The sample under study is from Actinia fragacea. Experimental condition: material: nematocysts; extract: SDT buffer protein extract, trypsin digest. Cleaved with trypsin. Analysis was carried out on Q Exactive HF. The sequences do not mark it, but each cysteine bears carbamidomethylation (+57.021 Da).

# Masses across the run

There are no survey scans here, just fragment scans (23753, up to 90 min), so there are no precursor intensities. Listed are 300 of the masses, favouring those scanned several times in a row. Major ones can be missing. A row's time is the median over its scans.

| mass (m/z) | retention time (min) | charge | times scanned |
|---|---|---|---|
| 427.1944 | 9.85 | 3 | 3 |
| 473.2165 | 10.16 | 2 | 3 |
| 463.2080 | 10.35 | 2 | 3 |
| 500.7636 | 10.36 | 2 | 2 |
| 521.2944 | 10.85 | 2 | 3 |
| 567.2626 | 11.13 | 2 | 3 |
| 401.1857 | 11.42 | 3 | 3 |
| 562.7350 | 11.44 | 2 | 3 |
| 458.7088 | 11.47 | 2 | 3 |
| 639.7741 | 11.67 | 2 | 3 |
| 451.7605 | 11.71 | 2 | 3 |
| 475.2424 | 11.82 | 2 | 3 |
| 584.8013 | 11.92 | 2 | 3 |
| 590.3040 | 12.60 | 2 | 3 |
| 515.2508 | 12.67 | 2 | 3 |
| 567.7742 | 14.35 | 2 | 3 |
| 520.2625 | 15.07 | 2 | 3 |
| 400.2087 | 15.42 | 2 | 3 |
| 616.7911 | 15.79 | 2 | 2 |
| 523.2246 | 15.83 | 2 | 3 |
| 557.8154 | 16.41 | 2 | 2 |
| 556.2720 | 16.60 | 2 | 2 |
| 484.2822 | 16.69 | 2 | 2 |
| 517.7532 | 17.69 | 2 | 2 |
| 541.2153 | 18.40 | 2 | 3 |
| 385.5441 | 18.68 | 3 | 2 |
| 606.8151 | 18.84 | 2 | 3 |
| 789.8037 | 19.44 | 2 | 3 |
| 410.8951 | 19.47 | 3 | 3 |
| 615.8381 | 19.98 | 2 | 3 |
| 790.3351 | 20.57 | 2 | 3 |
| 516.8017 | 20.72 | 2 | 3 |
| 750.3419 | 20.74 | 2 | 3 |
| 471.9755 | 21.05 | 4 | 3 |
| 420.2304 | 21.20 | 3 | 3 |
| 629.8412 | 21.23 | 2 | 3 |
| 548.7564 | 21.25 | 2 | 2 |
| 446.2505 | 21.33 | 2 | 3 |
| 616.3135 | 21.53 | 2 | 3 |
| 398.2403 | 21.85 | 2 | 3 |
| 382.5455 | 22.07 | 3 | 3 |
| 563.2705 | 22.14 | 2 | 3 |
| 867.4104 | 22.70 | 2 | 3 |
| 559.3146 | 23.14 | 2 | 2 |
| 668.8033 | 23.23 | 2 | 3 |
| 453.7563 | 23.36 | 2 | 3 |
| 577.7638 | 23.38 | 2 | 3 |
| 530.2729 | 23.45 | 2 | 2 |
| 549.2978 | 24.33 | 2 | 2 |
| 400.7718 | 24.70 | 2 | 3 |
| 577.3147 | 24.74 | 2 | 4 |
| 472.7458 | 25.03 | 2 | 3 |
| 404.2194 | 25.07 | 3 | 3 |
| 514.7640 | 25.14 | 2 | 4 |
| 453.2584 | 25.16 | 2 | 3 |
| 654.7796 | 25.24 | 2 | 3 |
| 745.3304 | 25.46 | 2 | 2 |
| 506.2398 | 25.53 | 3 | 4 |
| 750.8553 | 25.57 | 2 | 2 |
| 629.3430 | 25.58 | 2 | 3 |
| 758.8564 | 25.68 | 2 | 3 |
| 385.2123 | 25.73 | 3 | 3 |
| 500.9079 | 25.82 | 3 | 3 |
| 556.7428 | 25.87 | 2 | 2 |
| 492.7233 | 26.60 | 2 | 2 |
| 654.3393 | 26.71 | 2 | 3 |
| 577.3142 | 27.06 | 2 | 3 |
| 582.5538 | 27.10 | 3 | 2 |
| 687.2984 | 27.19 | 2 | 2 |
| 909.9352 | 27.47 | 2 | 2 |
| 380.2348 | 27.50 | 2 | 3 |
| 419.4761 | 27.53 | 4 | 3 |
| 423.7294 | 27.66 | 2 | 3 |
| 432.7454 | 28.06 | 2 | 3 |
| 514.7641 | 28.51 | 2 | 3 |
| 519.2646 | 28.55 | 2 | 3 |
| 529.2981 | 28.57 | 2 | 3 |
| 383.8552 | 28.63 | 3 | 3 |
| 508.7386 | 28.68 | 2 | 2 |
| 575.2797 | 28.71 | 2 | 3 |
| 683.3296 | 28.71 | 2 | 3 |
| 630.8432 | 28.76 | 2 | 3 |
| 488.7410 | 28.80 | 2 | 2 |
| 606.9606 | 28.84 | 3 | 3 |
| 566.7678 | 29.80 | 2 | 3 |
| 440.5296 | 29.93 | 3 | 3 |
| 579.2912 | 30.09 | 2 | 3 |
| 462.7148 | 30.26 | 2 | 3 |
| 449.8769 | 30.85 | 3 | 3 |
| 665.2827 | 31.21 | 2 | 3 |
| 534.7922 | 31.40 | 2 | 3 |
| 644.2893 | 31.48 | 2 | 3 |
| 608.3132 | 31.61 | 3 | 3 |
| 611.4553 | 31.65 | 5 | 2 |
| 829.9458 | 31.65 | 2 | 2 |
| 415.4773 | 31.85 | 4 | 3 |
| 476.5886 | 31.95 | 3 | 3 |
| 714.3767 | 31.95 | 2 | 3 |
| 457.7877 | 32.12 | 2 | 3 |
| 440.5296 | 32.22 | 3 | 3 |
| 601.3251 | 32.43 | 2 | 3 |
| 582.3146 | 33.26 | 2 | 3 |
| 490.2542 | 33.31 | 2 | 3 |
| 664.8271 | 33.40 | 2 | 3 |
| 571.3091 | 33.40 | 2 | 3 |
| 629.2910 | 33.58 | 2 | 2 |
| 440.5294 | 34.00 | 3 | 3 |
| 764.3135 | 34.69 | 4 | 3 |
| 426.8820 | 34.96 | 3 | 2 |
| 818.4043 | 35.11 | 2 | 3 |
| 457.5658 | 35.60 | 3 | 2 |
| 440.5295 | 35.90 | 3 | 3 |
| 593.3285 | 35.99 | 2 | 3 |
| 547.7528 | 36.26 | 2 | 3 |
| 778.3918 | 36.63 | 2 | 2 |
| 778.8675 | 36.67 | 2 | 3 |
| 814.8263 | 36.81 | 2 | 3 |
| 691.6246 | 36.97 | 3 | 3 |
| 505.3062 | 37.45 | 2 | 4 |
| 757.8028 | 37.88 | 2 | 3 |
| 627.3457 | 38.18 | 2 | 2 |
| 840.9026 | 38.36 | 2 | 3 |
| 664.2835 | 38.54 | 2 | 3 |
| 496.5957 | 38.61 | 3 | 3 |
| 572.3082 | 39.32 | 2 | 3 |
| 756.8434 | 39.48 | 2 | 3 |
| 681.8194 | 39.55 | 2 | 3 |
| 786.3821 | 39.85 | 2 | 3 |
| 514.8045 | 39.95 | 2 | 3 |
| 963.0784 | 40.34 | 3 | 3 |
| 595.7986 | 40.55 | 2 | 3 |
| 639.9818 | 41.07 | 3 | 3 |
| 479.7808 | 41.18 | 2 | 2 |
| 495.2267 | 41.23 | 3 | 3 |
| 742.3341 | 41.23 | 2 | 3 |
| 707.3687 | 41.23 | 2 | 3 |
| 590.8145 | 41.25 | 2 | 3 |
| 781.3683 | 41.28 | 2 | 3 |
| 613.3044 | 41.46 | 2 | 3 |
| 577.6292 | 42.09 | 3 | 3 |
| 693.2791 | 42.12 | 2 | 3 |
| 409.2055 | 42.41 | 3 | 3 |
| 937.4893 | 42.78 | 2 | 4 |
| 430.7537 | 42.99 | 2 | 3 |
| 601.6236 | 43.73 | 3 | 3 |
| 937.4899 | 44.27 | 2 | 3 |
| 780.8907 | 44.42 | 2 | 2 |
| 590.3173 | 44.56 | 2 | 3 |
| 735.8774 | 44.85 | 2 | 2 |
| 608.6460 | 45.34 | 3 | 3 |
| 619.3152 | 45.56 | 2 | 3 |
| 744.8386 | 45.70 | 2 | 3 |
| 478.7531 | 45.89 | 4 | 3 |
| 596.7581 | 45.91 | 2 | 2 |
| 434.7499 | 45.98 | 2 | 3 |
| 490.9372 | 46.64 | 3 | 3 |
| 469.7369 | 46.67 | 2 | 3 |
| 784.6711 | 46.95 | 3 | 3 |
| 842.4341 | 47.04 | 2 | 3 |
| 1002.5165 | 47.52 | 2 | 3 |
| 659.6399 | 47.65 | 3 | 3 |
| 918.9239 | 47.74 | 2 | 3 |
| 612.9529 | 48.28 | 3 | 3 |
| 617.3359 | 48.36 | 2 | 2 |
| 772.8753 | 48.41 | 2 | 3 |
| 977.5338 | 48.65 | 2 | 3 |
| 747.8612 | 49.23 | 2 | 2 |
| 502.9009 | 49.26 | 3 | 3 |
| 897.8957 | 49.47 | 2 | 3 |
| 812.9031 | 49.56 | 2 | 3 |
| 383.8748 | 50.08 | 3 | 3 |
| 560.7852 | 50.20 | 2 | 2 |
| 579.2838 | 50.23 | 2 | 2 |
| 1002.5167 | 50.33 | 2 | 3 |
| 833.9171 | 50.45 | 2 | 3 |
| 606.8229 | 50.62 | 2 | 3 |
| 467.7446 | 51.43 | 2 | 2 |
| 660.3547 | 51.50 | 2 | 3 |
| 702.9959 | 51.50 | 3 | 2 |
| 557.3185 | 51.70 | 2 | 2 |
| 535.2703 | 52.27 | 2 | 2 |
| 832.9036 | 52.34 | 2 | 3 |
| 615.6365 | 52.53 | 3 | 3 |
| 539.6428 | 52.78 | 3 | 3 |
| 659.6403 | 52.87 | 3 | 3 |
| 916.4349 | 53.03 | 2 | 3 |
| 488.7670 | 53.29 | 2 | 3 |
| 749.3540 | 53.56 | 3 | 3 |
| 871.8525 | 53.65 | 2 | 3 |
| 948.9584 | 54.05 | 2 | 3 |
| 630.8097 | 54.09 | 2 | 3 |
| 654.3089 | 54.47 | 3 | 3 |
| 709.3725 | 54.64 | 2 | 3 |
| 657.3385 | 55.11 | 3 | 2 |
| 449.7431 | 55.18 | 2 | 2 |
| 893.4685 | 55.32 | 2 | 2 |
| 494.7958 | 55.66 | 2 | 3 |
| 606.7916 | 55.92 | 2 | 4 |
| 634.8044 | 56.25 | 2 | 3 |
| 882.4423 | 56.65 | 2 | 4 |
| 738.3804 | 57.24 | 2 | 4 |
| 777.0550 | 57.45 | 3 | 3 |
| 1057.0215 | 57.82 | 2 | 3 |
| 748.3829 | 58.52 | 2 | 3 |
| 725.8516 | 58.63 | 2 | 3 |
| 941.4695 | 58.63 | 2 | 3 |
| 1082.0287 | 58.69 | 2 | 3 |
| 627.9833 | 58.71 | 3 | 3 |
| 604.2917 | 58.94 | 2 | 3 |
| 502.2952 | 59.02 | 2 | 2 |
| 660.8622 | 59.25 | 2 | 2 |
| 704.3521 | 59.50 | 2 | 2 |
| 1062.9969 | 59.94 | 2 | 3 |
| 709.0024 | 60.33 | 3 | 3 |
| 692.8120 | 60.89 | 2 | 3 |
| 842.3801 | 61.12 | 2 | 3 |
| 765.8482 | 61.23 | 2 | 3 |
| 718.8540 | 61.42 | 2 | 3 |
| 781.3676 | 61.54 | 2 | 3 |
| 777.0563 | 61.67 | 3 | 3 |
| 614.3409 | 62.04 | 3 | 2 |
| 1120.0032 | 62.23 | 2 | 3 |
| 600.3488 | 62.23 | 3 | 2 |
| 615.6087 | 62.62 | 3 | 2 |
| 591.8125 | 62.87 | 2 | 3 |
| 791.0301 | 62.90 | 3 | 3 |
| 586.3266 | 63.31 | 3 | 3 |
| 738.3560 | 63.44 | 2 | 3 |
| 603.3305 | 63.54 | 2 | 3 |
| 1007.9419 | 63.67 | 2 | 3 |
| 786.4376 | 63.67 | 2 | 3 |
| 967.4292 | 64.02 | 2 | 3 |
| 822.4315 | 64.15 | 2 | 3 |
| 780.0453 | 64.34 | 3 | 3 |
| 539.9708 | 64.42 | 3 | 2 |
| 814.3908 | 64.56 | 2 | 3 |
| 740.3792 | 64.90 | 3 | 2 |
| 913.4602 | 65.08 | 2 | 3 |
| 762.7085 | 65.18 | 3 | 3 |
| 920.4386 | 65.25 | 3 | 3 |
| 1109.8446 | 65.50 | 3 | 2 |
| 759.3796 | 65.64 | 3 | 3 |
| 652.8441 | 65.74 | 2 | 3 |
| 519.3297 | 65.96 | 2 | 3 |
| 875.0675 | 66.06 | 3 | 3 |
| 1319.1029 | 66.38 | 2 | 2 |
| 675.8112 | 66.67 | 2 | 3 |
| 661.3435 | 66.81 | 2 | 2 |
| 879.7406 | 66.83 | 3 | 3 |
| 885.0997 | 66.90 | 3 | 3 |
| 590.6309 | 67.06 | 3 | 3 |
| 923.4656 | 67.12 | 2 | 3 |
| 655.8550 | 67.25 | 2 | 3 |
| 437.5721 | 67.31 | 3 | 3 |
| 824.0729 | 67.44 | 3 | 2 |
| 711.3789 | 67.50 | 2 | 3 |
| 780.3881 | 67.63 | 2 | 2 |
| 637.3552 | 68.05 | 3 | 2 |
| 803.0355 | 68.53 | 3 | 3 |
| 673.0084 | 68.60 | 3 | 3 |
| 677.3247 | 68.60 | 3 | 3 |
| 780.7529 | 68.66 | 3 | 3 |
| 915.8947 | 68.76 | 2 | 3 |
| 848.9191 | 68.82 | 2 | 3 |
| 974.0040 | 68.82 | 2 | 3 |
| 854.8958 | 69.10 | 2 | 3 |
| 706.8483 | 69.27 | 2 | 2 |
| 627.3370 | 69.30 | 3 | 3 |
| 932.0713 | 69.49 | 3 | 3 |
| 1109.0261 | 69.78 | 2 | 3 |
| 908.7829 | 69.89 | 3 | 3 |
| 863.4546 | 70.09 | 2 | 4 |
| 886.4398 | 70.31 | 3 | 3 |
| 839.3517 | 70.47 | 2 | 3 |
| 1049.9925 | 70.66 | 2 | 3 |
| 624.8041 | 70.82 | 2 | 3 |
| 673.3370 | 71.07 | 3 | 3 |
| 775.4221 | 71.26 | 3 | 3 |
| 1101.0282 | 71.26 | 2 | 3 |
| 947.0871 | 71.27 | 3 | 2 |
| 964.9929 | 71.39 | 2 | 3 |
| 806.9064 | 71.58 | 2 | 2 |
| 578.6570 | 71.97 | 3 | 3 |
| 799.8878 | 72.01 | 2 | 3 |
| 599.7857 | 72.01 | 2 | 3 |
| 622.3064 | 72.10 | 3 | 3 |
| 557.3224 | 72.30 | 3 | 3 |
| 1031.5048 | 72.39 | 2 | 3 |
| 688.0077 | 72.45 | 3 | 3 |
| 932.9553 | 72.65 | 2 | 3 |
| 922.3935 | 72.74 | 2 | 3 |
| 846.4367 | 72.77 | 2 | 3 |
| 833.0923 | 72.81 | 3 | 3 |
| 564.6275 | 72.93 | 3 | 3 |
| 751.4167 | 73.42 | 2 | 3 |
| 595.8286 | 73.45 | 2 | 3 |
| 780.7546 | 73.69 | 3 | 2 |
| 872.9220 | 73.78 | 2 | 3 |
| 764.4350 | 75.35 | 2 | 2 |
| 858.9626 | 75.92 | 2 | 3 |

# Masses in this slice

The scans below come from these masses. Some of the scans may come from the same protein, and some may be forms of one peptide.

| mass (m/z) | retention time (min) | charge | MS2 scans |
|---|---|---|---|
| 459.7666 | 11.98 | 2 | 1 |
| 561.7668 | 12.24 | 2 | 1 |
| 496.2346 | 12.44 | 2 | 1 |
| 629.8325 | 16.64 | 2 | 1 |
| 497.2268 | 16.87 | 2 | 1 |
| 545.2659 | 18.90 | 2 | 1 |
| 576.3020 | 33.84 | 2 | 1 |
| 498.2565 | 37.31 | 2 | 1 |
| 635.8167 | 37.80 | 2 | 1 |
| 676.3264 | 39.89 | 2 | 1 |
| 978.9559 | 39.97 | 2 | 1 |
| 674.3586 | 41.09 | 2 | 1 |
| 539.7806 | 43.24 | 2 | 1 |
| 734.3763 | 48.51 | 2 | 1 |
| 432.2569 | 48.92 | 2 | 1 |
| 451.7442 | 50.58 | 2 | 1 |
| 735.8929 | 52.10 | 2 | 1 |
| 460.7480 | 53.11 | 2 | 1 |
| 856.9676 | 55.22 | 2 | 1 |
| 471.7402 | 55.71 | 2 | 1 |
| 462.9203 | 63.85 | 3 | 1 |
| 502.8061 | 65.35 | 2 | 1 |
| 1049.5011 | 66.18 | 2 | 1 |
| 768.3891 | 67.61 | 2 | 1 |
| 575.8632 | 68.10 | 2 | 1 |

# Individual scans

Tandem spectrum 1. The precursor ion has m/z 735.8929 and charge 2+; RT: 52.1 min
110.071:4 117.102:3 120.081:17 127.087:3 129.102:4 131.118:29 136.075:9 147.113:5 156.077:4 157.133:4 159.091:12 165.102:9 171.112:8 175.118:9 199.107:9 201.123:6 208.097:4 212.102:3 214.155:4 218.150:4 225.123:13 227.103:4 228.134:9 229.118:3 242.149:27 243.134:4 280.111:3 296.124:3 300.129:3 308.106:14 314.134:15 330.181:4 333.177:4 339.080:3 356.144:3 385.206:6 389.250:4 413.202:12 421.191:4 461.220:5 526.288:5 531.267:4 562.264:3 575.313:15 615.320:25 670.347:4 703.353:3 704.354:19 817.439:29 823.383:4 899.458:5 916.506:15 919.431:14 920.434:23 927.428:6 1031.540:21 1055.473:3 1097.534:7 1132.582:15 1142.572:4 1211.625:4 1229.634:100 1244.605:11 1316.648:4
Peak labels: 175.118 is y_1 +R, 389.250 is y_3 +TI, 575.313 is y_5 +GE, 704.354 is y_6 +E, 817.439 is y_7 +I, 916.506 is y_8 +V, 1031.540 is y_9 +D, 1132.582 is y_10 +T, 1229.634 is y_11 +P, 615.320 is y_11++, 242.149 is b_2 +LQ, 1211.625 is y_11-H2O, 670.347 is y_12-H2O++, 225.123 is b_2-NH3, 214.155 is a_2, 171.112 is int. PT-CO, 199.107 is int. PT, 243.134 is int. IE, 296.124 is int. PTD-H2O, 314.134 is int. PTD, 413.202 is int. PTDV, 526.288 is int. PTDVI
Candidate: LQPTDVIEGETIR, high

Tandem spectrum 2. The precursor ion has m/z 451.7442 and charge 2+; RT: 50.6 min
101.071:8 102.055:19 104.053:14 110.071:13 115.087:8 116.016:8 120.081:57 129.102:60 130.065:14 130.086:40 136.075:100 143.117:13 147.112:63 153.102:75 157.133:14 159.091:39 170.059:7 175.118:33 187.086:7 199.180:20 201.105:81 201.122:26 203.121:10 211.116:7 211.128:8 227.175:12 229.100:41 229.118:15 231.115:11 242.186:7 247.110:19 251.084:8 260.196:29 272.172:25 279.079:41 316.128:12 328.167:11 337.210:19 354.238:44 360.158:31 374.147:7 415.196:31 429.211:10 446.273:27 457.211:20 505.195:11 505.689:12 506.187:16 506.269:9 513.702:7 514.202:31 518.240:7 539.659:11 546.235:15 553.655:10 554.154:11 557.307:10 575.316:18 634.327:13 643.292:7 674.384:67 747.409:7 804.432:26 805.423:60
Peak labels: 147.112 is y_1 +K, 260.196 is y_2 +L, 446.273 is y_3 +W, 575.316 is y_4 +E, 674.384 is y_5 +V, 805.423 is y_6 +M, 229.100 is b_2 +PM, 328.167 is b_3 +V, 457.211 is b_4 +E, 643.292 is b_5 +W, 129.102 is y_1-H2O, 130.086 is y_1-NH3, 242.186 is y_2-H2O, 557.307 is y_4-H2O, 201.105 is a_2, 429.211 is a_4, 360.158 is int. MVE, 415.196 is int. VEW, 546.235 is int. MVEW, 102.055 is E immonium, 104.053 is M immonium, 159.091 is W immonium
Candidate: PMVEWLK, high

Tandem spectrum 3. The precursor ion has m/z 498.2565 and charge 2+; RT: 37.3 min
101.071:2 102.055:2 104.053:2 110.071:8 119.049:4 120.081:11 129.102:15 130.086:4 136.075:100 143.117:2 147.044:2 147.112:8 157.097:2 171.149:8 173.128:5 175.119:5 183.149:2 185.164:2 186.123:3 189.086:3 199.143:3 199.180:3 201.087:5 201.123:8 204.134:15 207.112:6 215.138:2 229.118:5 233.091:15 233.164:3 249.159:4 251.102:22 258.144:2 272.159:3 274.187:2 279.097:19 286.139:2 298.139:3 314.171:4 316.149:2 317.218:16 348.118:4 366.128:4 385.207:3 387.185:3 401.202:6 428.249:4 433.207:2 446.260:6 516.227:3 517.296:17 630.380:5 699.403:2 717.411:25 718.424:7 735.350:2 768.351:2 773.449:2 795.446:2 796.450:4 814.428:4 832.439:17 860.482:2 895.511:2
Peak labels: 147.112 is y_1 +K, 204.134 is y_2 +G, 317.218 is y_3 +L, 446.260 is y_4 +E, 517.296 is y_5 +A, 630.380 is y_6 +L, 717.411 is y_7 +S, 832.439 is y_8 +D, 279.097 is b_2 +YD, 366.128 is b_3 +S, 129.102 is y_1-H2O, 130.086 is y_1-NH3, 186.123 is y_2-H2O, 428.249 is y_4-H2O, 699.403 is y_7-H2O, 814.428 is y_8-H2O, 348.118 is b_3-H2O, 251.102 is a_2, 173.128 is int. SL-CO, 201.087 is int. AE, 201.123 is int. SL, 272.159 is int. SLA, 298.139 is int. DSL-H2O, 314.171 is int. LAE, 316.149 is int. DSL, 387.185 is int. DSLA, 401.202 is int. SLAE, 102.055 is E immonium, 136.075 is Y immonium
Candidate: YDSLAELGK, high

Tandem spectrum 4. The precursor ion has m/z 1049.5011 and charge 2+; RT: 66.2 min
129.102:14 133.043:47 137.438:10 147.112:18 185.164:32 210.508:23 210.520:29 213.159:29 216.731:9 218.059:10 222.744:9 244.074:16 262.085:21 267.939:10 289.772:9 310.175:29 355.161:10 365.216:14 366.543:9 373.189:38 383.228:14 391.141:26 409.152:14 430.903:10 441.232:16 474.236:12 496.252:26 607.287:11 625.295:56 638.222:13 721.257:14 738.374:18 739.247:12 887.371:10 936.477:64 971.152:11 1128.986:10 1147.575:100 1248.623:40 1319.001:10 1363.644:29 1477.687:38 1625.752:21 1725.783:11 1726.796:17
Peak labels: 147.112 is y_1 +K, 310.175 is y_2 +Y, 496.252 is y_3 +W, 625.295 is y_4 +E, 738.374 is y_5 +I, 936.477 is y_7 +PT, 1147.575 is y_9 +PN, 1248.623 is y_10 +T, 1363.644 is y_11 +D, 1477.687 is y_12 +N, 213.159 is b_2 +LV, 373.189 is b_3 +C, 474.236 is b_4 +T, 129.102 is y_1-H2O, 607.287 is y_4-H2O, 185.164 is a_2, 244.074 is int. CT-H2O, 262.085 is int. CT, 391.141 is int. CTF-H2O, 409.152 is int. CTF, 441.232 is int. PTIE, 133.043 is C(cam) immonium
Candidate: LVCTFNDTPNPTIEWYK, high

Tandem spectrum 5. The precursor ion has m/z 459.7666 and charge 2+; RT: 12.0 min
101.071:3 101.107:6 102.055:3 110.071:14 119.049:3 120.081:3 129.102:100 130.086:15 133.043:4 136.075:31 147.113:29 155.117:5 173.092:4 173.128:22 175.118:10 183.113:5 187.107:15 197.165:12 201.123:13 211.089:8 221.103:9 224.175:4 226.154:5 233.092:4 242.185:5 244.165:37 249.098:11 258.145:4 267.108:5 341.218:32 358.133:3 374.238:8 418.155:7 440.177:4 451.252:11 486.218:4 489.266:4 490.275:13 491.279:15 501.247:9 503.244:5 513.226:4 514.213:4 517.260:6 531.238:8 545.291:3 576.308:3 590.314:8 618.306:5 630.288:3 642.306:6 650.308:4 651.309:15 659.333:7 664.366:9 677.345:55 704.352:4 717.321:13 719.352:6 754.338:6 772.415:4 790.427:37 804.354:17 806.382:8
Peak labels: 147.113 is y_1 +K, 374.238 is y_3 +NL, 489.266 is y_4 +D, 590.314 is y_5 +T, 677.345 is y_6 +S, 790.427 is y_7 +L, 242.185 is b_2 +KL, 545.291 is b_5 +STD, 659.333 is b_6 +N, 772.415 is b_7 +L, 129.102 is y_1-H2O, 130.086 is y_1-NH3, 224.175 is b_2-H2O, 642.306 is b_6-NH3, 101.107 is a_1, 451.252 is parent-NH3++, 418.155 is int. STDN
Candidate: KLSTDNLK, high

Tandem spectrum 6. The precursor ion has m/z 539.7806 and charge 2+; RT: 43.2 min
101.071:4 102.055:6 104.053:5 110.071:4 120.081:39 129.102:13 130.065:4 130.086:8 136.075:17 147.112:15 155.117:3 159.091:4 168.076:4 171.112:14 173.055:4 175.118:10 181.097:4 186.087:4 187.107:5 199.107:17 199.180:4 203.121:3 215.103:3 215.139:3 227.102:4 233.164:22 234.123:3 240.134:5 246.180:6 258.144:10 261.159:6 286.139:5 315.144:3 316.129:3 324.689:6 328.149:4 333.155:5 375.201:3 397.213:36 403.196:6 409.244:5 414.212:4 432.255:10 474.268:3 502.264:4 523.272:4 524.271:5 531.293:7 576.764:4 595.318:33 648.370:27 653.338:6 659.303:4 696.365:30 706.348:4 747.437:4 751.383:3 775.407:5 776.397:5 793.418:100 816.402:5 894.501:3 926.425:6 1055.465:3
Peak labels: 175.118 is y_1 +R, 432.255 is y_4 +GSL, 595.318 is y_5 +Y, 696.365 is y_6 +T, 793.418 is y_7 +P, 397.213 is y_7++, 173.055 is b_2 +DG, 286.139 is b_3 +I, 775.407 is y_7-H2O, 776.397 is y_7-NH3, 258.144 is a_3, 171.112 is int. GI, 181.097 is int. PT-H2O, 199.107 is int. PT, 136.075 is Y immonium
Candidate: DGIPTYGSLR, high
Probably mixed in: QGFVPAAYVK (2+, m/z 540.30): 147.112 is y_1, 186.087 is b_2, 246.180 is y_2, 333.155 is b_3, 409.244 is y_3, 648.370 is y_6, 747.437 is y_7, 894.501 is y_8

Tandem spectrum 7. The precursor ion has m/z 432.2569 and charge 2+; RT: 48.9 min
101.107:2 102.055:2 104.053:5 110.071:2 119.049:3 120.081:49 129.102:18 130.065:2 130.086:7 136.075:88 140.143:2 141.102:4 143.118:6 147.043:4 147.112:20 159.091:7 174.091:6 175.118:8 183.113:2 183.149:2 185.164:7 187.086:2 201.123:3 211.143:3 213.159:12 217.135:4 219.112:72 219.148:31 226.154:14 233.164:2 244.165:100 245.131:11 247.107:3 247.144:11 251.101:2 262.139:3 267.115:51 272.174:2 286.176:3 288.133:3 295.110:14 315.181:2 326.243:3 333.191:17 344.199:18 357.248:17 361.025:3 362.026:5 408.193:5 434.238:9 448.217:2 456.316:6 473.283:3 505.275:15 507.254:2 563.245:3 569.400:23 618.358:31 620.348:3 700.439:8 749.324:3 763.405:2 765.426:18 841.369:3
Peak labels: 147.112 is y_1 +K, 244.165 is y_2 +P, 357.248 is y_3 +I, 456.316 is y_4 +V, 569.400 is y_5 +L, 700.439 is y_6 +M, 295.110 is b_2 +YM, 408.193 is b_3 +L, 620.348 is b_5 +VI, 129.102 is y_1-H2O, 130.086 is y_1-NH3, 226.154 is y_2-H2O, 267.115 is a_2, 183.149 is int. IP-CO, 185.164 is int. LV-CO, 211.143 is int. IP, 213.159 is int. LV, 217.135 is int. ML-CO, 245.131 is int. ML, 326.243 is int. LVI, 344.199 is int. MLV, 101.107 is K immonium, 104.053 is M immonium, 136.075 is Y immonium
Candidate: YMLVIPK, high

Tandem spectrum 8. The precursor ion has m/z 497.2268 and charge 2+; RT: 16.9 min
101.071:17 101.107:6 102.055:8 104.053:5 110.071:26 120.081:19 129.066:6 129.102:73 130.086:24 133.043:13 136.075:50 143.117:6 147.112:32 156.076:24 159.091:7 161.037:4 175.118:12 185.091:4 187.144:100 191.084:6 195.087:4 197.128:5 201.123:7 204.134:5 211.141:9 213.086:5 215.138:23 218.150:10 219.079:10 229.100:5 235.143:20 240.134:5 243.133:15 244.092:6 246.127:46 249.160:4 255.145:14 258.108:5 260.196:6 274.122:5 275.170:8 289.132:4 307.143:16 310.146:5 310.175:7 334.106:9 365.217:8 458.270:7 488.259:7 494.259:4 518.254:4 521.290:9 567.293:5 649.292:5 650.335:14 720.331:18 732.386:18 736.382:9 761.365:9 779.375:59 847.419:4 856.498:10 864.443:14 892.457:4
Peak labels: 147.112 is y_1 +K, 204.134 is y_2 +G, 275.170 is y_3 +A, 518.254 is y_5 +NE, 649.292 is y_6 +M, 720.331 is y_7 +A, 274.122 is b_2 +CI, 129.102 is y_1-H2O, 130.086 is y_1-NH3, 133.043 is a_1, 246.127 is a_2, 101.107 is K immonium, 102.055 is E immonium, 104.053 is M immonium
Candidate: CIAMNEAGK, high

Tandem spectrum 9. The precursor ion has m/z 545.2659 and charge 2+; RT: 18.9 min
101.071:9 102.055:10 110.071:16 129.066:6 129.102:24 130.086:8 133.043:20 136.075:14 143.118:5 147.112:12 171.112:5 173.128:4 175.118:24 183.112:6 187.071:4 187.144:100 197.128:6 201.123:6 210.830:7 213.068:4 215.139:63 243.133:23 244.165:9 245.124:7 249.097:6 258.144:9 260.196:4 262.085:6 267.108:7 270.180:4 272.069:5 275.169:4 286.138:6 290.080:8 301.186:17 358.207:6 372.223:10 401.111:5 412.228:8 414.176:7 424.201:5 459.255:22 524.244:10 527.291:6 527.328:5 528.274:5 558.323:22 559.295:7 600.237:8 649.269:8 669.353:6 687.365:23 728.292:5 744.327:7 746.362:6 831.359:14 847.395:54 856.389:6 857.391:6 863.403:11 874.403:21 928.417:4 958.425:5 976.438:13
Peak labels: 147.112 is y_1 +K, 244.165 is y_2 +P, 301.186 is y_3 +G, 372.223 is y_4 +A, 459.255 is y_5 +S, 558.323 is y_6 +V, 687.365 is y_7 +E, 847.395 is y_8 +C, 424.201 is y_8++, 976.438 is y_9 +E, 243.133 is b_2 +LE, 129.102 is y_1-H2O, 130.086 is y_1-NH3, 669.353 is y_7-H2O, 958.425 is y_9-H2O, 215.139 is a_2, 258.144 is int. VSA, 102.055 is E immonium, 133.043 is C(cam) immonium
Candidate: LECEVSAGPK, high

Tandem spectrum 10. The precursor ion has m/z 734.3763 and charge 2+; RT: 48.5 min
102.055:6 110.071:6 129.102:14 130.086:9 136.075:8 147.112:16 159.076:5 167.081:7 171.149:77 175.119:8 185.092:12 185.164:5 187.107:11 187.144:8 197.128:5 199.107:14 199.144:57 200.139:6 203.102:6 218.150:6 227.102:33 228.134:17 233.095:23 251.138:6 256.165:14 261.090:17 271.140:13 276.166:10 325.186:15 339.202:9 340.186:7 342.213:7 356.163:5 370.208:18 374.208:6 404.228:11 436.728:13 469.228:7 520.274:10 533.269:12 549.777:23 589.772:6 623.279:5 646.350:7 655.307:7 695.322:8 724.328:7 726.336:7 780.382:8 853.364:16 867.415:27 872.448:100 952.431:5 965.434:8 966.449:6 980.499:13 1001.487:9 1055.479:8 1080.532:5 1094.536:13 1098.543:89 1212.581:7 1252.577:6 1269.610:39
Peak labels: 147.112 is y_1 +K, 218.150 is y_2 +A, 404.228 is y_3 +W, 533.269 is y_4 +E, 646.350 is y_5 +I, 872.448 is y_7 +PE, 436.728 is y_7++, 1001.487 is y_8 +E, 1098.543 is y_9 +P, 549.777 is y_9++, 1212.581 is y_10 +N, 1269.610 is y_11 +G, 199.144 is b_2 +VV, 256.165 is b_3 +G, 370.208 is b_4 +N, 129.102 is y_1-H2O, 130.086 is y_1-NH3, 200.139 is y_2-H2O, 1080.532 is y_9-H2O, 1252.577 is y_11-NH3, 171.149 is a_2, 342.213 is a_4, 199.107 is int. PE-CO, 227.102 is int. PE, 271.140 is int. VGN, 340.186 is int. PEI, 469.228 is int. EPEI, 655.307 is int. PEIEW, 695.322 is int. PEPEIE, 102.055 is E immonium
Candidate: VVGNPEPEIEWAK, high

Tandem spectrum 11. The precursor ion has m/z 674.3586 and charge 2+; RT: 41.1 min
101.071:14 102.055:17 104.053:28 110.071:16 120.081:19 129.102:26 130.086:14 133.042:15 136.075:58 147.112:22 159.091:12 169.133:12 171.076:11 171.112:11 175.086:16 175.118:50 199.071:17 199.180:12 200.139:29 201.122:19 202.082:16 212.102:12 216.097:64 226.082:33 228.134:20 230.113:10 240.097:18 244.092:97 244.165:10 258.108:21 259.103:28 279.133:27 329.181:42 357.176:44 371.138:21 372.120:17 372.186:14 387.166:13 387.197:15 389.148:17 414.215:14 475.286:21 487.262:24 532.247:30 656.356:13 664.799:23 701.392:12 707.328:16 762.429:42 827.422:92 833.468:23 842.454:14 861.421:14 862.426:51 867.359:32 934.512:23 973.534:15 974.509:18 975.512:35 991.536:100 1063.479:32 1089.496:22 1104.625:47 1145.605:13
Peak labels: 147.112 is y_1 +K, 475.286 is y_4 +TNL, 762.429 is y_7 +SSI, 833.468 is y_8 +A, 934.512 is y_9 +T, 991.536 is y_10 +G, 1104.625 is y_11 +L, 244.092 is b_2 +NE, 357.176 is b_3 +L, 129.102 is y_1-H2O, 130.086 is y_1-NH3, 973.534 is y_10-H2O, 974.509 is y_10-NH3, 487.262 is y_10-H2O++, 226.082 is b_2-H2O, 216.097 is a_2, 329.181 is a_3, 212.102 is int. GTA-H2O, 230.113 is int. GTA, 102.055 is E immonium
Candidate: NELGTASSITNLK, high
Probably mixed in: NSGLICTIGPASR (2+, m/z 673.35): 175.118 is y_1, 202.082 is b_2, 259.103 is b_3, 372.186 is b_4, 701.392 is y_7, 861.421 is y_8

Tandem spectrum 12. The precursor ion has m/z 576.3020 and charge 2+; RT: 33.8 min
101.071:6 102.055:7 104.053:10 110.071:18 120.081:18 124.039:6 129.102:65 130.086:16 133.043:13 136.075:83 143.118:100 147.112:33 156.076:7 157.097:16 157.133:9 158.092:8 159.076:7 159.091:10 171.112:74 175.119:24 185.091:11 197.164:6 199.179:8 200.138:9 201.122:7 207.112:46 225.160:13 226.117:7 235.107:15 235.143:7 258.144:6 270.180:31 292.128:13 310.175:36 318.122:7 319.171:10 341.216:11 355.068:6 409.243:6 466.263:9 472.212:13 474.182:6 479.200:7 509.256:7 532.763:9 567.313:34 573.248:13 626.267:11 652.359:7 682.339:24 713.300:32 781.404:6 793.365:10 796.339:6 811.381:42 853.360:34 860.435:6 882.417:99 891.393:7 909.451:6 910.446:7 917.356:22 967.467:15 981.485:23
Peak labels: 147.112 is y_1 +K, 310.175 is y_2 +Y, 409.243 is y_3 +V, 466.263 is y_4 +G, 567.313 is y_5 +T, 682.339 is y_6 +D, 811.381 is y_7 +E, 882.417 is y_8 +A, 981.485 is y_9 +V, 171.112 is b_2 +GL, 270.180 is b_3 +V, 341.216 is b_4 +A, 129.102 is y_1-H2O, 130.086 is y_1-NH3, 793.365 is y_7-H2O, 143.118 is a_2, 157.097 is int. GV, 159.076 is int. TG, 258.144 is int. TGV, 102.055 is E immonium, 136.075 is Y immonium
Candidate: GLVAEDTGVYK, high

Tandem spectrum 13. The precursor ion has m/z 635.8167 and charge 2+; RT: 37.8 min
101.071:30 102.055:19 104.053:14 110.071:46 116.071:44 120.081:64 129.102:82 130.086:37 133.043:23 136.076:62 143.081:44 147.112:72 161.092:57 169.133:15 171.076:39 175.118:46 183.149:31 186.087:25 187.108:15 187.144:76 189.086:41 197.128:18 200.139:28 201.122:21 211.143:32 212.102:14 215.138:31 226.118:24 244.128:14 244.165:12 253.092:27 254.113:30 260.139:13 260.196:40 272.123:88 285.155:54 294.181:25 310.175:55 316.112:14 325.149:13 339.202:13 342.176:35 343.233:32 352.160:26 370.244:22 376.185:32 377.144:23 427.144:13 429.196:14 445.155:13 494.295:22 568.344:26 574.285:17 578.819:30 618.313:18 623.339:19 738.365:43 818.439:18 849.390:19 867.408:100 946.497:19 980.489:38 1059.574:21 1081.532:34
Peak labels: 147.112 is y_1 +K, 310.175 is y_2 +Y, 494.295 is y_4 +AL, 623.339 is y_5 +E, 738.365 is y_6 +D, 867.408 is y_7 +E, 980.489 is y_8 +L, 1081.532 is y_9 +T, 189.086 is b_2 +ST, 129.102 is y_1-H2O, 130.086 is y_1-NH3, 849.390 is y_7-H2O, 171.076 is b_2-H2O, 272.123 is b_3-H2O, 161.092 is a_2, 316.112 is int. DEA, 429.196 is int. DEAL, 445.155 is int. EDEA, 102.055 is E immonium, 136.076 is Y immonium
Candidate: STTLEDEALYK picked at isotope +1, high

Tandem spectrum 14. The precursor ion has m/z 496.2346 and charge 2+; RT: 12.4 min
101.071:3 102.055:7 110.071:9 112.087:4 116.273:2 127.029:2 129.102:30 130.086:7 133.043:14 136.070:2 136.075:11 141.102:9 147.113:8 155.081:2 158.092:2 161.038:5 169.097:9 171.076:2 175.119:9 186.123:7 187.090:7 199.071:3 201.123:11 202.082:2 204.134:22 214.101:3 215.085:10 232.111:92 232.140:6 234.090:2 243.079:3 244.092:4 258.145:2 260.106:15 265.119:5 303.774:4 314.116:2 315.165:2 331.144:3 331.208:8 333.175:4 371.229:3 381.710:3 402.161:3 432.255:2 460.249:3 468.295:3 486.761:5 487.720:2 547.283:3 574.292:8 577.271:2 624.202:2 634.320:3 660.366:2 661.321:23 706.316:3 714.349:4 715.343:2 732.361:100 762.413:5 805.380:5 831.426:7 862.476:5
Peak labels: 175.119 is y_1 +R, 232.140 is y_2 +G, 331.208 is y_3 +V, 460.249 is y_4 +E, 574.292 is y_5 +N, 661.321 is y_6 +S, 732.361 is y_7 +A, 831.426 is y_8 +V, 260.106 is b_2 +CV, 331.144 is b_3 +A, 158.092 is y_1-NH3, 714.349 is y_7-H2O, 133.043 is a_1, 232.111 is a_2, 487.720 is parent-NH3++, 202.082 is int. SN, 244.092 is int. NE, 258.145 is int. VAS, 402.161 is int. ASNE, 102.055 is E immonium, 112.087 is R-NH3 immonium
Candidate: CVASNEVGR, high

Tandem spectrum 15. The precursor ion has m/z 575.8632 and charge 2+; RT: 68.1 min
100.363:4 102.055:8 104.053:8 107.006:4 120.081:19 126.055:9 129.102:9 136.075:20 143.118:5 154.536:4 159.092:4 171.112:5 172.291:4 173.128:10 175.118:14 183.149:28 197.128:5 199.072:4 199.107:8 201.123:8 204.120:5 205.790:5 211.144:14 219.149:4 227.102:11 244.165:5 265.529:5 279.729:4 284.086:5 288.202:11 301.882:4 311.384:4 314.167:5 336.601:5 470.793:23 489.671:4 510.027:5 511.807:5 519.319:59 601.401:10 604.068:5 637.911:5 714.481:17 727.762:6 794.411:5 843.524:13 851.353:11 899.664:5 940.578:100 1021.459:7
Peak labels: 175.118 is y_1 +R, 288.202 is y_2 +L, 601.401 is y_5 +TLV, 714.481 is y_6 +I, 843.524 is y_7 +E, 940.578 is y_8 +P, 470.793 is y_8++, 519.319 is y_9++ +P, 211.144 is b_2 +LP, 183.149 is a_2, 199.107 is int. PE-CO, 227.102 is int. PE, 102.055 is E immonium
Candidate: LPPEITLVLR, high

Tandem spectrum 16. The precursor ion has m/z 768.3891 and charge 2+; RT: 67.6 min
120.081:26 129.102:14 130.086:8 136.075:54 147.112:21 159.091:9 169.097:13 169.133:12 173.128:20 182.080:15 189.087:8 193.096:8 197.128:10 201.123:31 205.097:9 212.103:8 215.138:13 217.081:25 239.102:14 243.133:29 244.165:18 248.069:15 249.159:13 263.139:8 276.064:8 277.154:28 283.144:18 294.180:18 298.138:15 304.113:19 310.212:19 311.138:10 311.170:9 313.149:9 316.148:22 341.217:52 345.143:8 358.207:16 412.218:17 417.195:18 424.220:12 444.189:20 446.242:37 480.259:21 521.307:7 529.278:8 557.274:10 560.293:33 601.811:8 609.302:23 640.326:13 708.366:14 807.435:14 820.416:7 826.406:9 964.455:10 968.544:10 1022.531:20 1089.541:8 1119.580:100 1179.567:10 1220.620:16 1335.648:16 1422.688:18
Peak labels: 147.112 is y_1 +K, 294.180 is y_2 +F, 480.259 is y_3 +W, 609.302 is y_4 +E, 708.366 is y_5 +V, 807.435 is y_6 +V, 1022.531 is y_8 +SQ, 1119.580 is y_9 +P, 560.293 is y_9++, 1220.620 is y_10 +T, 1335.648 is y_11 +D, 1422.688 is y_12 +S, 201.123 is b_2 +IS, 316.148 is b_3 +D, 417.195 is b_4 +T, 129.102 is y_1-H2O, 130.086 is y_1-NH3, 277.154 is y_2-NH3, 601.811 is y_10-H2O++, 298.138 is b_3-H2O, 173.128 is a_2, 189.087 is int. DT-CO, 217.081 is int. DT, 304.113 is int. SDT, 313.149 is int. PSQ, 412.218 is int. PSQV, 640.326 is int. PSQVVE, 120.081 is F immonium, 159.091 is W immonium
Candidate: ISDTPSQVVEWFK, high

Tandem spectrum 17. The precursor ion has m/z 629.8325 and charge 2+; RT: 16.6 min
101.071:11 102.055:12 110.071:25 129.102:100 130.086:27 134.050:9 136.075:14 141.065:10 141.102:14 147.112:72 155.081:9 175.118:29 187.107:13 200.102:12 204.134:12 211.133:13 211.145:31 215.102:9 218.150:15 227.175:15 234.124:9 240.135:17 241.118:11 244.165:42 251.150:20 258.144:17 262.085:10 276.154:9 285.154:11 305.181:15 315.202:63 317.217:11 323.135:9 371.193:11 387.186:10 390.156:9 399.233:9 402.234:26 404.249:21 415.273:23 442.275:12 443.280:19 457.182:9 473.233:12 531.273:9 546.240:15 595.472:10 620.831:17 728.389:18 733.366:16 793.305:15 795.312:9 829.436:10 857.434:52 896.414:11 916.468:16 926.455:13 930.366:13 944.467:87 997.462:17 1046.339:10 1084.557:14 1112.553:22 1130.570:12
Peak labels: 147.112 is y_1 +K, 218.150 is y_2 +A, 315.202 is y_3 +P, 402.234 is y_4 +S, 531.273 is y_5 +E, 399.233 is b_3 +RIE, 728.389 is b_6 +VTE, 857.434 is b_7 +E, 944.467 is b_8 +S, 1112.553 is b_10 +PA, 129.102 is y_1-H2O, 130.086 is y_1-NH3, 1084.557 is y_10-H2O, 926.455 is b_8-H2O, 829.436 is a_7, 916.468 is a_8, 620.831 is parent-H2O++, 102.055 is E immonium
Candidate: RIEVTEESPAK, fairly high

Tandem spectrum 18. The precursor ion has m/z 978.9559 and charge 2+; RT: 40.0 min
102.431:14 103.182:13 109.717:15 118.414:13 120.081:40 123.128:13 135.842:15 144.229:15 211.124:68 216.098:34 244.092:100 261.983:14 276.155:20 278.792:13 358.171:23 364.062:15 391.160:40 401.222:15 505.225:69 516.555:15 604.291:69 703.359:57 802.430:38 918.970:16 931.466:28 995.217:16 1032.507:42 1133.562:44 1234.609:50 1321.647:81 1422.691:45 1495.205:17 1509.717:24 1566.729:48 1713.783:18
Peak labels: 276.155 is y_2 +KE, 505.225 is y_4 +ND, 604.291 is y_5 +V, 703.359 is y_6 +V, 802.430 is y_7 +V, 931.466 is y_8 +E, 1032.507 is y_9 +T, 1133.562 is y_10 +T, 1234.609 is y_11 +T, 1321.647 is y_12 +S, 1422.691 is y_13 +T, 1509.717 is y_14 +S, 244.092 is b_2 +NE, 391.160 is b_3 +F, 1566.729 is b_15, 216.098 is a_2, 358.171 is int. NDK, 120.081 is F immonium
Candidate: NEFGSTSTTTEVVVNDKE, high

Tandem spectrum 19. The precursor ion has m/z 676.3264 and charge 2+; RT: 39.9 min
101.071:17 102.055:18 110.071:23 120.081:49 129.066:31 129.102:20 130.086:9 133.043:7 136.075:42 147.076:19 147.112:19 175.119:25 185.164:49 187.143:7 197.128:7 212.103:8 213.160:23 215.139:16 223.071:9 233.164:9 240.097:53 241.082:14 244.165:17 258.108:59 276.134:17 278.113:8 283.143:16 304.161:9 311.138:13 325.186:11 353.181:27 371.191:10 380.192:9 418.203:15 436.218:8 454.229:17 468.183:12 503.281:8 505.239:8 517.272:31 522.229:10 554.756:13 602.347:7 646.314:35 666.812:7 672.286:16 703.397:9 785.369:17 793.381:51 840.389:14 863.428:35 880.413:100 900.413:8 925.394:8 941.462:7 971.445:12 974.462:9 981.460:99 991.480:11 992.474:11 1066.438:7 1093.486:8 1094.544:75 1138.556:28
Peak labels: 175.119 is y_1 +R, 304.161 is y_2 +E, 418.203 is y_3 +N, 517.272 is y_4 +V, 646.314 is y_5 +E, 793.381 is y_6 +F, 880.413 is y_7 +S, 981.460 is y_8 +T, 1094.544 is y_9 +L, 258.108 is b_2 +EQ, 371.191 is b_3 +L, 240.097 is b_2-H2O, 241.082 is b_2-NH3, 353.181 is b_3-H2O, 454.229 is b_4-H2O, 102.055 is a_1, 187.143 is int. LT-CO, 197.128 is int. LT-H2O, 215.139 is int. LT, 101.071 is Q immonium, 120.081 is F immonium
Candidate: EQLTSFEVNER, high

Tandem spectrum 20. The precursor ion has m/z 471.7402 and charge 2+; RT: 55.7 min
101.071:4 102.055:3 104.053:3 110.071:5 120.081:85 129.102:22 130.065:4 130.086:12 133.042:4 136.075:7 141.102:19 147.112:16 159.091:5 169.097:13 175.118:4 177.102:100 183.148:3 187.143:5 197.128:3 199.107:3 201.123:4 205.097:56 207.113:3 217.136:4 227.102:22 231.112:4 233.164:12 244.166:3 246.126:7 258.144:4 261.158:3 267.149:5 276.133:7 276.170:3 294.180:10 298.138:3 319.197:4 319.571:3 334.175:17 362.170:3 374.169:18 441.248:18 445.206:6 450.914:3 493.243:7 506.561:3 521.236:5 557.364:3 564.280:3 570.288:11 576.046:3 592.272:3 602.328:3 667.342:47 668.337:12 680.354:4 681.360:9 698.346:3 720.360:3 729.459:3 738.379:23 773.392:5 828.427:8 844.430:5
Peak labels: 147.112 is y_1 +K, 294.180 is y_2 +F, 441.248 is y_3 +F, 570.288 is y_4 +E, 667.342 is y_5 +P, 334.175 is y_5++, 738.379 is y_6 +A, 205.097 is b_2 +GF, 276.133 is b_3 +A, 129.102 is y_1-H2O, 130.086 is y_1-NH3, 276.170 is y_2-H2O, 177.102 is a_2, 141.102 is int. AP-CO, 169.097 is int. AP, 199.107 is int. PE-CO, 227.102 is int. PE, 298.138 is int. APE, 374.169 is int. PEF, 445.206 is int. FAPE, 521.236 is int. PEFF, 102.055 is E immonium, 120.081 is F immonium
Candidate: GFAPEFFK, high

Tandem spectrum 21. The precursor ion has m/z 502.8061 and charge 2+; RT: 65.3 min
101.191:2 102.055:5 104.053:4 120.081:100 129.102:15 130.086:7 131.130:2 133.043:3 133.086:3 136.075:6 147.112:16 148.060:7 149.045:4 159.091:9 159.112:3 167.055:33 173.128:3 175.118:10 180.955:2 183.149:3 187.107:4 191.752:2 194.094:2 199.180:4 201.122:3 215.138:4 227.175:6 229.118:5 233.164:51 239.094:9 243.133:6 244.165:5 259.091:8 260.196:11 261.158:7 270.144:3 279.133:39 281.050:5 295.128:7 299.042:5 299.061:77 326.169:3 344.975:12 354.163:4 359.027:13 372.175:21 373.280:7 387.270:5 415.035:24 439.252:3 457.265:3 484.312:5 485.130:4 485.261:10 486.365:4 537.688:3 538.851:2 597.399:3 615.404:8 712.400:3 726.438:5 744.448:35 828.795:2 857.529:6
Peak labels: 147.112 is y_1 +K, 260.196 is y_2 +L, 373.280 is y_3 +L, 486.365 is y_4 +L, 615.404 is y_5 +E, 744.448 is y_6 +E, 857.529 is y_7 +I, 261.158 is b_2 +FI, 129.102 is y_1-H2O, 130.086 is y_1-NH3, 597.399 is y_5-H2O, 726.438 is y_6-H2O, 233.164 is a_2, 354.163 is int. IEE-H2O, 372.175 is int. IEE, 485.261 is int. IEEL, 102.055 is E immonium, 120.081 is F immonium
Candidate: FIEELLLK, high

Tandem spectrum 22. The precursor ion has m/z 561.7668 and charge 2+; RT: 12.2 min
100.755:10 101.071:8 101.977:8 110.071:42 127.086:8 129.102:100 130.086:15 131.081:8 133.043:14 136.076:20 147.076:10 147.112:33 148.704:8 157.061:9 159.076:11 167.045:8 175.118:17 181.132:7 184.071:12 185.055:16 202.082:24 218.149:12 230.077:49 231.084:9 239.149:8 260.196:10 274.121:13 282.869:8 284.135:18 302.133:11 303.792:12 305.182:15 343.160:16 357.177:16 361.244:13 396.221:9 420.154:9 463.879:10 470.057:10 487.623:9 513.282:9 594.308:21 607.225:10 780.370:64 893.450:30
Peak labels: 147.112 is y_1 +K, 218.149 is y_2 +A, 305.182 is y_3 +S, 594.308 is y_6 +TST, 780.370 is y_8 +GE, 893.450 is y_9 +L, 230.077 is b_2 +ND, 343.160 is b_3 +L, 129.102 is y_1-H2O, 130.086 is y_1-NH3, 202.082 is a_2
Candidate: NDLGETSTSAK, high

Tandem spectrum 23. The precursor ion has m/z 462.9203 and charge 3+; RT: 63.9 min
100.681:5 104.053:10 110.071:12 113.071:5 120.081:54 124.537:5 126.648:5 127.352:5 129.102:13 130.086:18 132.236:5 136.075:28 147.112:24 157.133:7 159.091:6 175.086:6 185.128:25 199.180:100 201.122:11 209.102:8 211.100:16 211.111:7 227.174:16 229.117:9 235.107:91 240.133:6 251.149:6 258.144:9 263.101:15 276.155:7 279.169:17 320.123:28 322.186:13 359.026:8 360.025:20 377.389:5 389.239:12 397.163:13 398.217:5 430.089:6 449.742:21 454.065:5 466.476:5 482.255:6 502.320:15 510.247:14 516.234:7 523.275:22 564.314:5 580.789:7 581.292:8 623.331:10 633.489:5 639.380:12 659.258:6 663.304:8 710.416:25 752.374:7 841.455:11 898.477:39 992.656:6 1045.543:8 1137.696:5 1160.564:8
Peak labels: 147.112 is y_1 +K, 276.155 is y_2 +E, 389.239 is y_3 +L, 502.320 is y_4 +I, 639.380 is y_5 +H, 710.416 is y_6 +A, 841.455 is y_7 +M, 898.477 is y_8 +G, 449.742 is y_8++, 1045.543 is y_9 +F, 523.275 is y_9++, 1160.564 is y_10 +D, 580.789 is y_10++, 227.174 is b_2 +LI, 129.102 is y_1-H2O, 130.086 is y_1-NH3, 258.144 is y_2-H2O, 199.180 is a_2, 201.122 is int. ID-CO, 209.102 is int. AH, 229.117 is int. ID, 235.107 is int. DF-CO, 251.149 is int. HI, 263.101 is int. DF, 320.123 is int. DFG, 322.186 is int. AHI, 397.163 is int. GMAH, 104.053 is M immonium, 110.071 is H immonium, 120.081 is F immonium, 581.292 is y_10++ isotope
Candidate: LIDFGMAHILEK, high

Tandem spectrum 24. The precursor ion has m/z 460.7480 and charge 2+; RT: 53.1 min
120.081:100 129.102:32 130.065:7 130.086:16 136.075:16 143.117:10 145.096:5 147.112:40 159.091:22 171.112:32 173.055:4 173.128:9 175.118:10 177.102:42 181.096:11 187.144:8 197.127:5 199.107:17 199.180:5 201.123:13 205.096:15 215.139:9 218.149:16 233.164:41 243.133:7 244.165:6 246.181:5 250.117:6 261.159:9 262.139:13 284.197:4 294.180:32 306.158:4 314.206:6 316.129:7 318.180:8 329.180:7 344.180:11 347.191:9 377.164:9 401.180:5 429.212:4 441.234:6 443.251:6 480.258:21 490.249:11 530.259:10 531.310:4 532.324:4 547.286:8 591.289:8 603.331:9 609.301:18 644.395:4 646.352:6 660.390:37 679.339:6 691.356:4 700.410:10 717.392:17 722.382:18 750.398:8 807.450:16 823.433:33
Peak labels: 147.112 is y_1 +K, 294.180 is y_2 +F, 480.258 is y_3 +W, 609.301 is y_4 +E, 722.382 is y_5 +I, 823.433 is y_6 +T, 199.107 is b_2 +PT, 441.234 is b_4 +IE, 129.102 is y_1-H2O, 130.086 is y_1-NH3, 591.289 is y_4-H2O, 181.096 is b_2-H2O, 171.112 is a_2, 284.197 is a_3, 187.144 is int. TI-CO, 197.127 is int. TI-H2O, 215.139 is int. TI, 243.133 is int. IE, 316.129 is int. EW, 344.180 is int. TIE, 429.212 is int. IEW, 530.259 is int. TIEW, 120.081 is F immonium, 159.091 is W immonium
Candidate: PTIEWFK, high

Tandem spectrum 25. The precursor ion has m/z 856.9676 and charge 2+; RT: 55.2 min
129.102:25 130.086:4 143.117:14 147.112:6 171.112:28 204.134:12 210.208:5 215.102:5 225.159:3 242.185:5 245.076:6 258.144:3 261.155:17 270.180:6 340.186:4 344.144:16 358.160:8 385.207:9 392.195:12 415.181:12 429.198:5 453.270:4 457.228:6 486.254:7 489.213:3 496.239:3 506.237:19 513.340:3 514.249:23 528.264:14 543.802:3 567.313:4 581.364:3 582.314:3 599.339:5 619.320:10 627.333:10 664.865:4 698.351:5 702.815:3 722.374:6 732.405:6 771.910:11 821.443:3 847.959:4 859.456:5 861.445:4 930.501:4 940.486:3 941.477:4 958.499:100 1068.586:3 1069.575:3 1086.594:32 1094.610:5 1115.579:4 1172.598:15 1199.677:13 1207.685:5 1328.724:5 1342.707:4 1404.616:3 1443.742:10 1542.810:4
Peak labels: 147.112 is y_1 +K, 204.134 is y_2 +G, 859.456 is y_11, 930.501 is y_12 +A, 1115.579 is y_15 +GGA, 1172.598 is y_16 +G, 1342.707 is y_18 +GL, 1542.810 is y_20 +SL, 771.910 is y_20++, 171.112 is b_2 +LG, 258.144 is b_3 +S, 129.102 is y_1-H2O, 130.086 is y_1-NH3, 143.117 is a_2, 847.959 is parent-H2O++
Candidate: LGSLGLGGGAASGGGGGGLLGK, fairly high

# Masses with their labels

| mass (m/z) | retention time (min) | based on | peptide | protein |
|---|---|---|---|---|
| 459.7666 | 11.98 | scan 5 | KLSTDNLK | Titin-like isoform X3 (A0A6P8HDK5) |
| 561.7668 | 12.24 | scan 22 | NDLGETSTSAK | Titin-like isoform X3 (A0A6P8HDK5) |
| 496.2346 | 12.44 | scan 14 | CVASNEVGR | Titin-like isoform X3 (A0A6P8HDK5) |
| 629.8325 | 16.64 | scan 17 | RIEVTEESPAK | Titin-like isoform X3 (A0A6P8HDK5) |
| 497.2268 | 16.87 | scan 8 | CIAMNEAGK | Titin-like isoform X3 (A0A6P8HDK5) |
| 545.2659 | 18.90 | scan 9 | LECEVSAGPK | Titin-like isoform X3 (A0A6P8HDK5) |
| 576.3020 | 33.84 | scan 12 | GLVAEDTGVYK | Titin-like isoform X3 (A0A6P8HDK5) |
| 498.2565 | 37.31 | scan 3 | YDSLAELGK | Titin-like isoform X3 (A0A6P8HDK5) |
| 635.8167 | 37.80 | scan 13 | STTLEDEALYK picked at isotope +1 | Titin-like isoform X3 (A0A6P8HDK5) |
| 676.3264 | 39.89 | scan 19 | EQLTSFEVNER | Titin-like isoform X3 (A0A6P8HDK5) |
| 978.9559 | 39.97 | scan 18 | NEFGSTSTTTEVVVNDKE | Titin-like isoform X3 (A0A6P8HDK5) |
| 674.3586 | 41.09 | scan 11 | NELGTASSITNLK | Titin-like isoform X3 (A0A6P8HDK5) |
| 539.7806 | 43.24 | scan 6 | DGIPTYGSLR | Titin-like isoform X3 (A0A6P8HDK5) |
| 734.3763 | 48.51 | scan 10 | VVGNPEPEIEWAK | Titin-like isoform X3 (A0A6P8HDK5) |
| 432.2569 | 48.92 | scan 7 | YMLVIPK | Titin-like isoform X3 (A0A6P8HDK5) |
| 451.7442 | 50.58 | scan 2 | PMVEWLK | Titin-like isoform X3 (A0A6P8HDK5) |
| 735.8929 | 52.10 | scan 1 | LQPTDVIEGETIR | Titin-like isoform X3 (A0A6P8HDK5) |
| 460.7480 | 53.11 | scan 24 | PTIEWFK | Titin-like isoform X3 (A0A6P8HDK5) |
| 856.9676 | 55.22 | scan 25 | LGSLGLGGGAASGGGGGGLLGK | Titin-like isoform X3 (A0A6P8HDK5) |
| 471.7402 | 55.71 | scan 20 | GFAPEFFK | Titin-like isoform X3 (A0A6P8HDK5) |
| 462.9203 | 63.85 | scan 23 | LIDFGMAHILEK | Titin-like isoform X3 (A0A6P8HDK5) |
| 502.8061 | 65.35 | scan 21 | FIEELLLK | Titin-like isoform X3 (A0A6P8HDK5) |
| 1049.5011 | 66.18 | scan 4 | LVCTFNDTPNPTIEWYK | Titin-like isoform X3 (A0A6P8HDK5) |
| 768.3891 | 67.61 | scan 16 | ISDTPSQVVEWFK | Titin-like isoform X3 (A0A6P8HDK5) |
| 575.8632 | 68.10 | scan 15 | LPPEITLVLR | Titin-like isoform X3 (A0A6P8HDK5) |

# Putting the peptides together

- Scans 1, 2, 3, 4, 5, 6, 7, 8, 9, 10, 11, 12, 13, 14, 15, 16, 17, 18, 19, 20, 21, 22, 23, 24 and 25: 25 peptides of Titin-like isoform X3 (LOC116288075, A0A6P8HDK5, Actinia tenebrosa). These scans cover residues 3317-3327, 3390-3398, 4438-4447, 5546-5562, 5603-5615, 6068-6080, 6996-7002, 7028-7038, 8726-8743, 8945-8955, 9038-9046, 9169-9179, 10272-10281, 10341-10353, 10921-10928, 11043-11055, 11180-11190, 11244-11250, 11466-11472, 11658-11667, 13885-13893, 14024-14035, 14116-14123, 14150-14157 and 14178-14199 of its 15255 residues.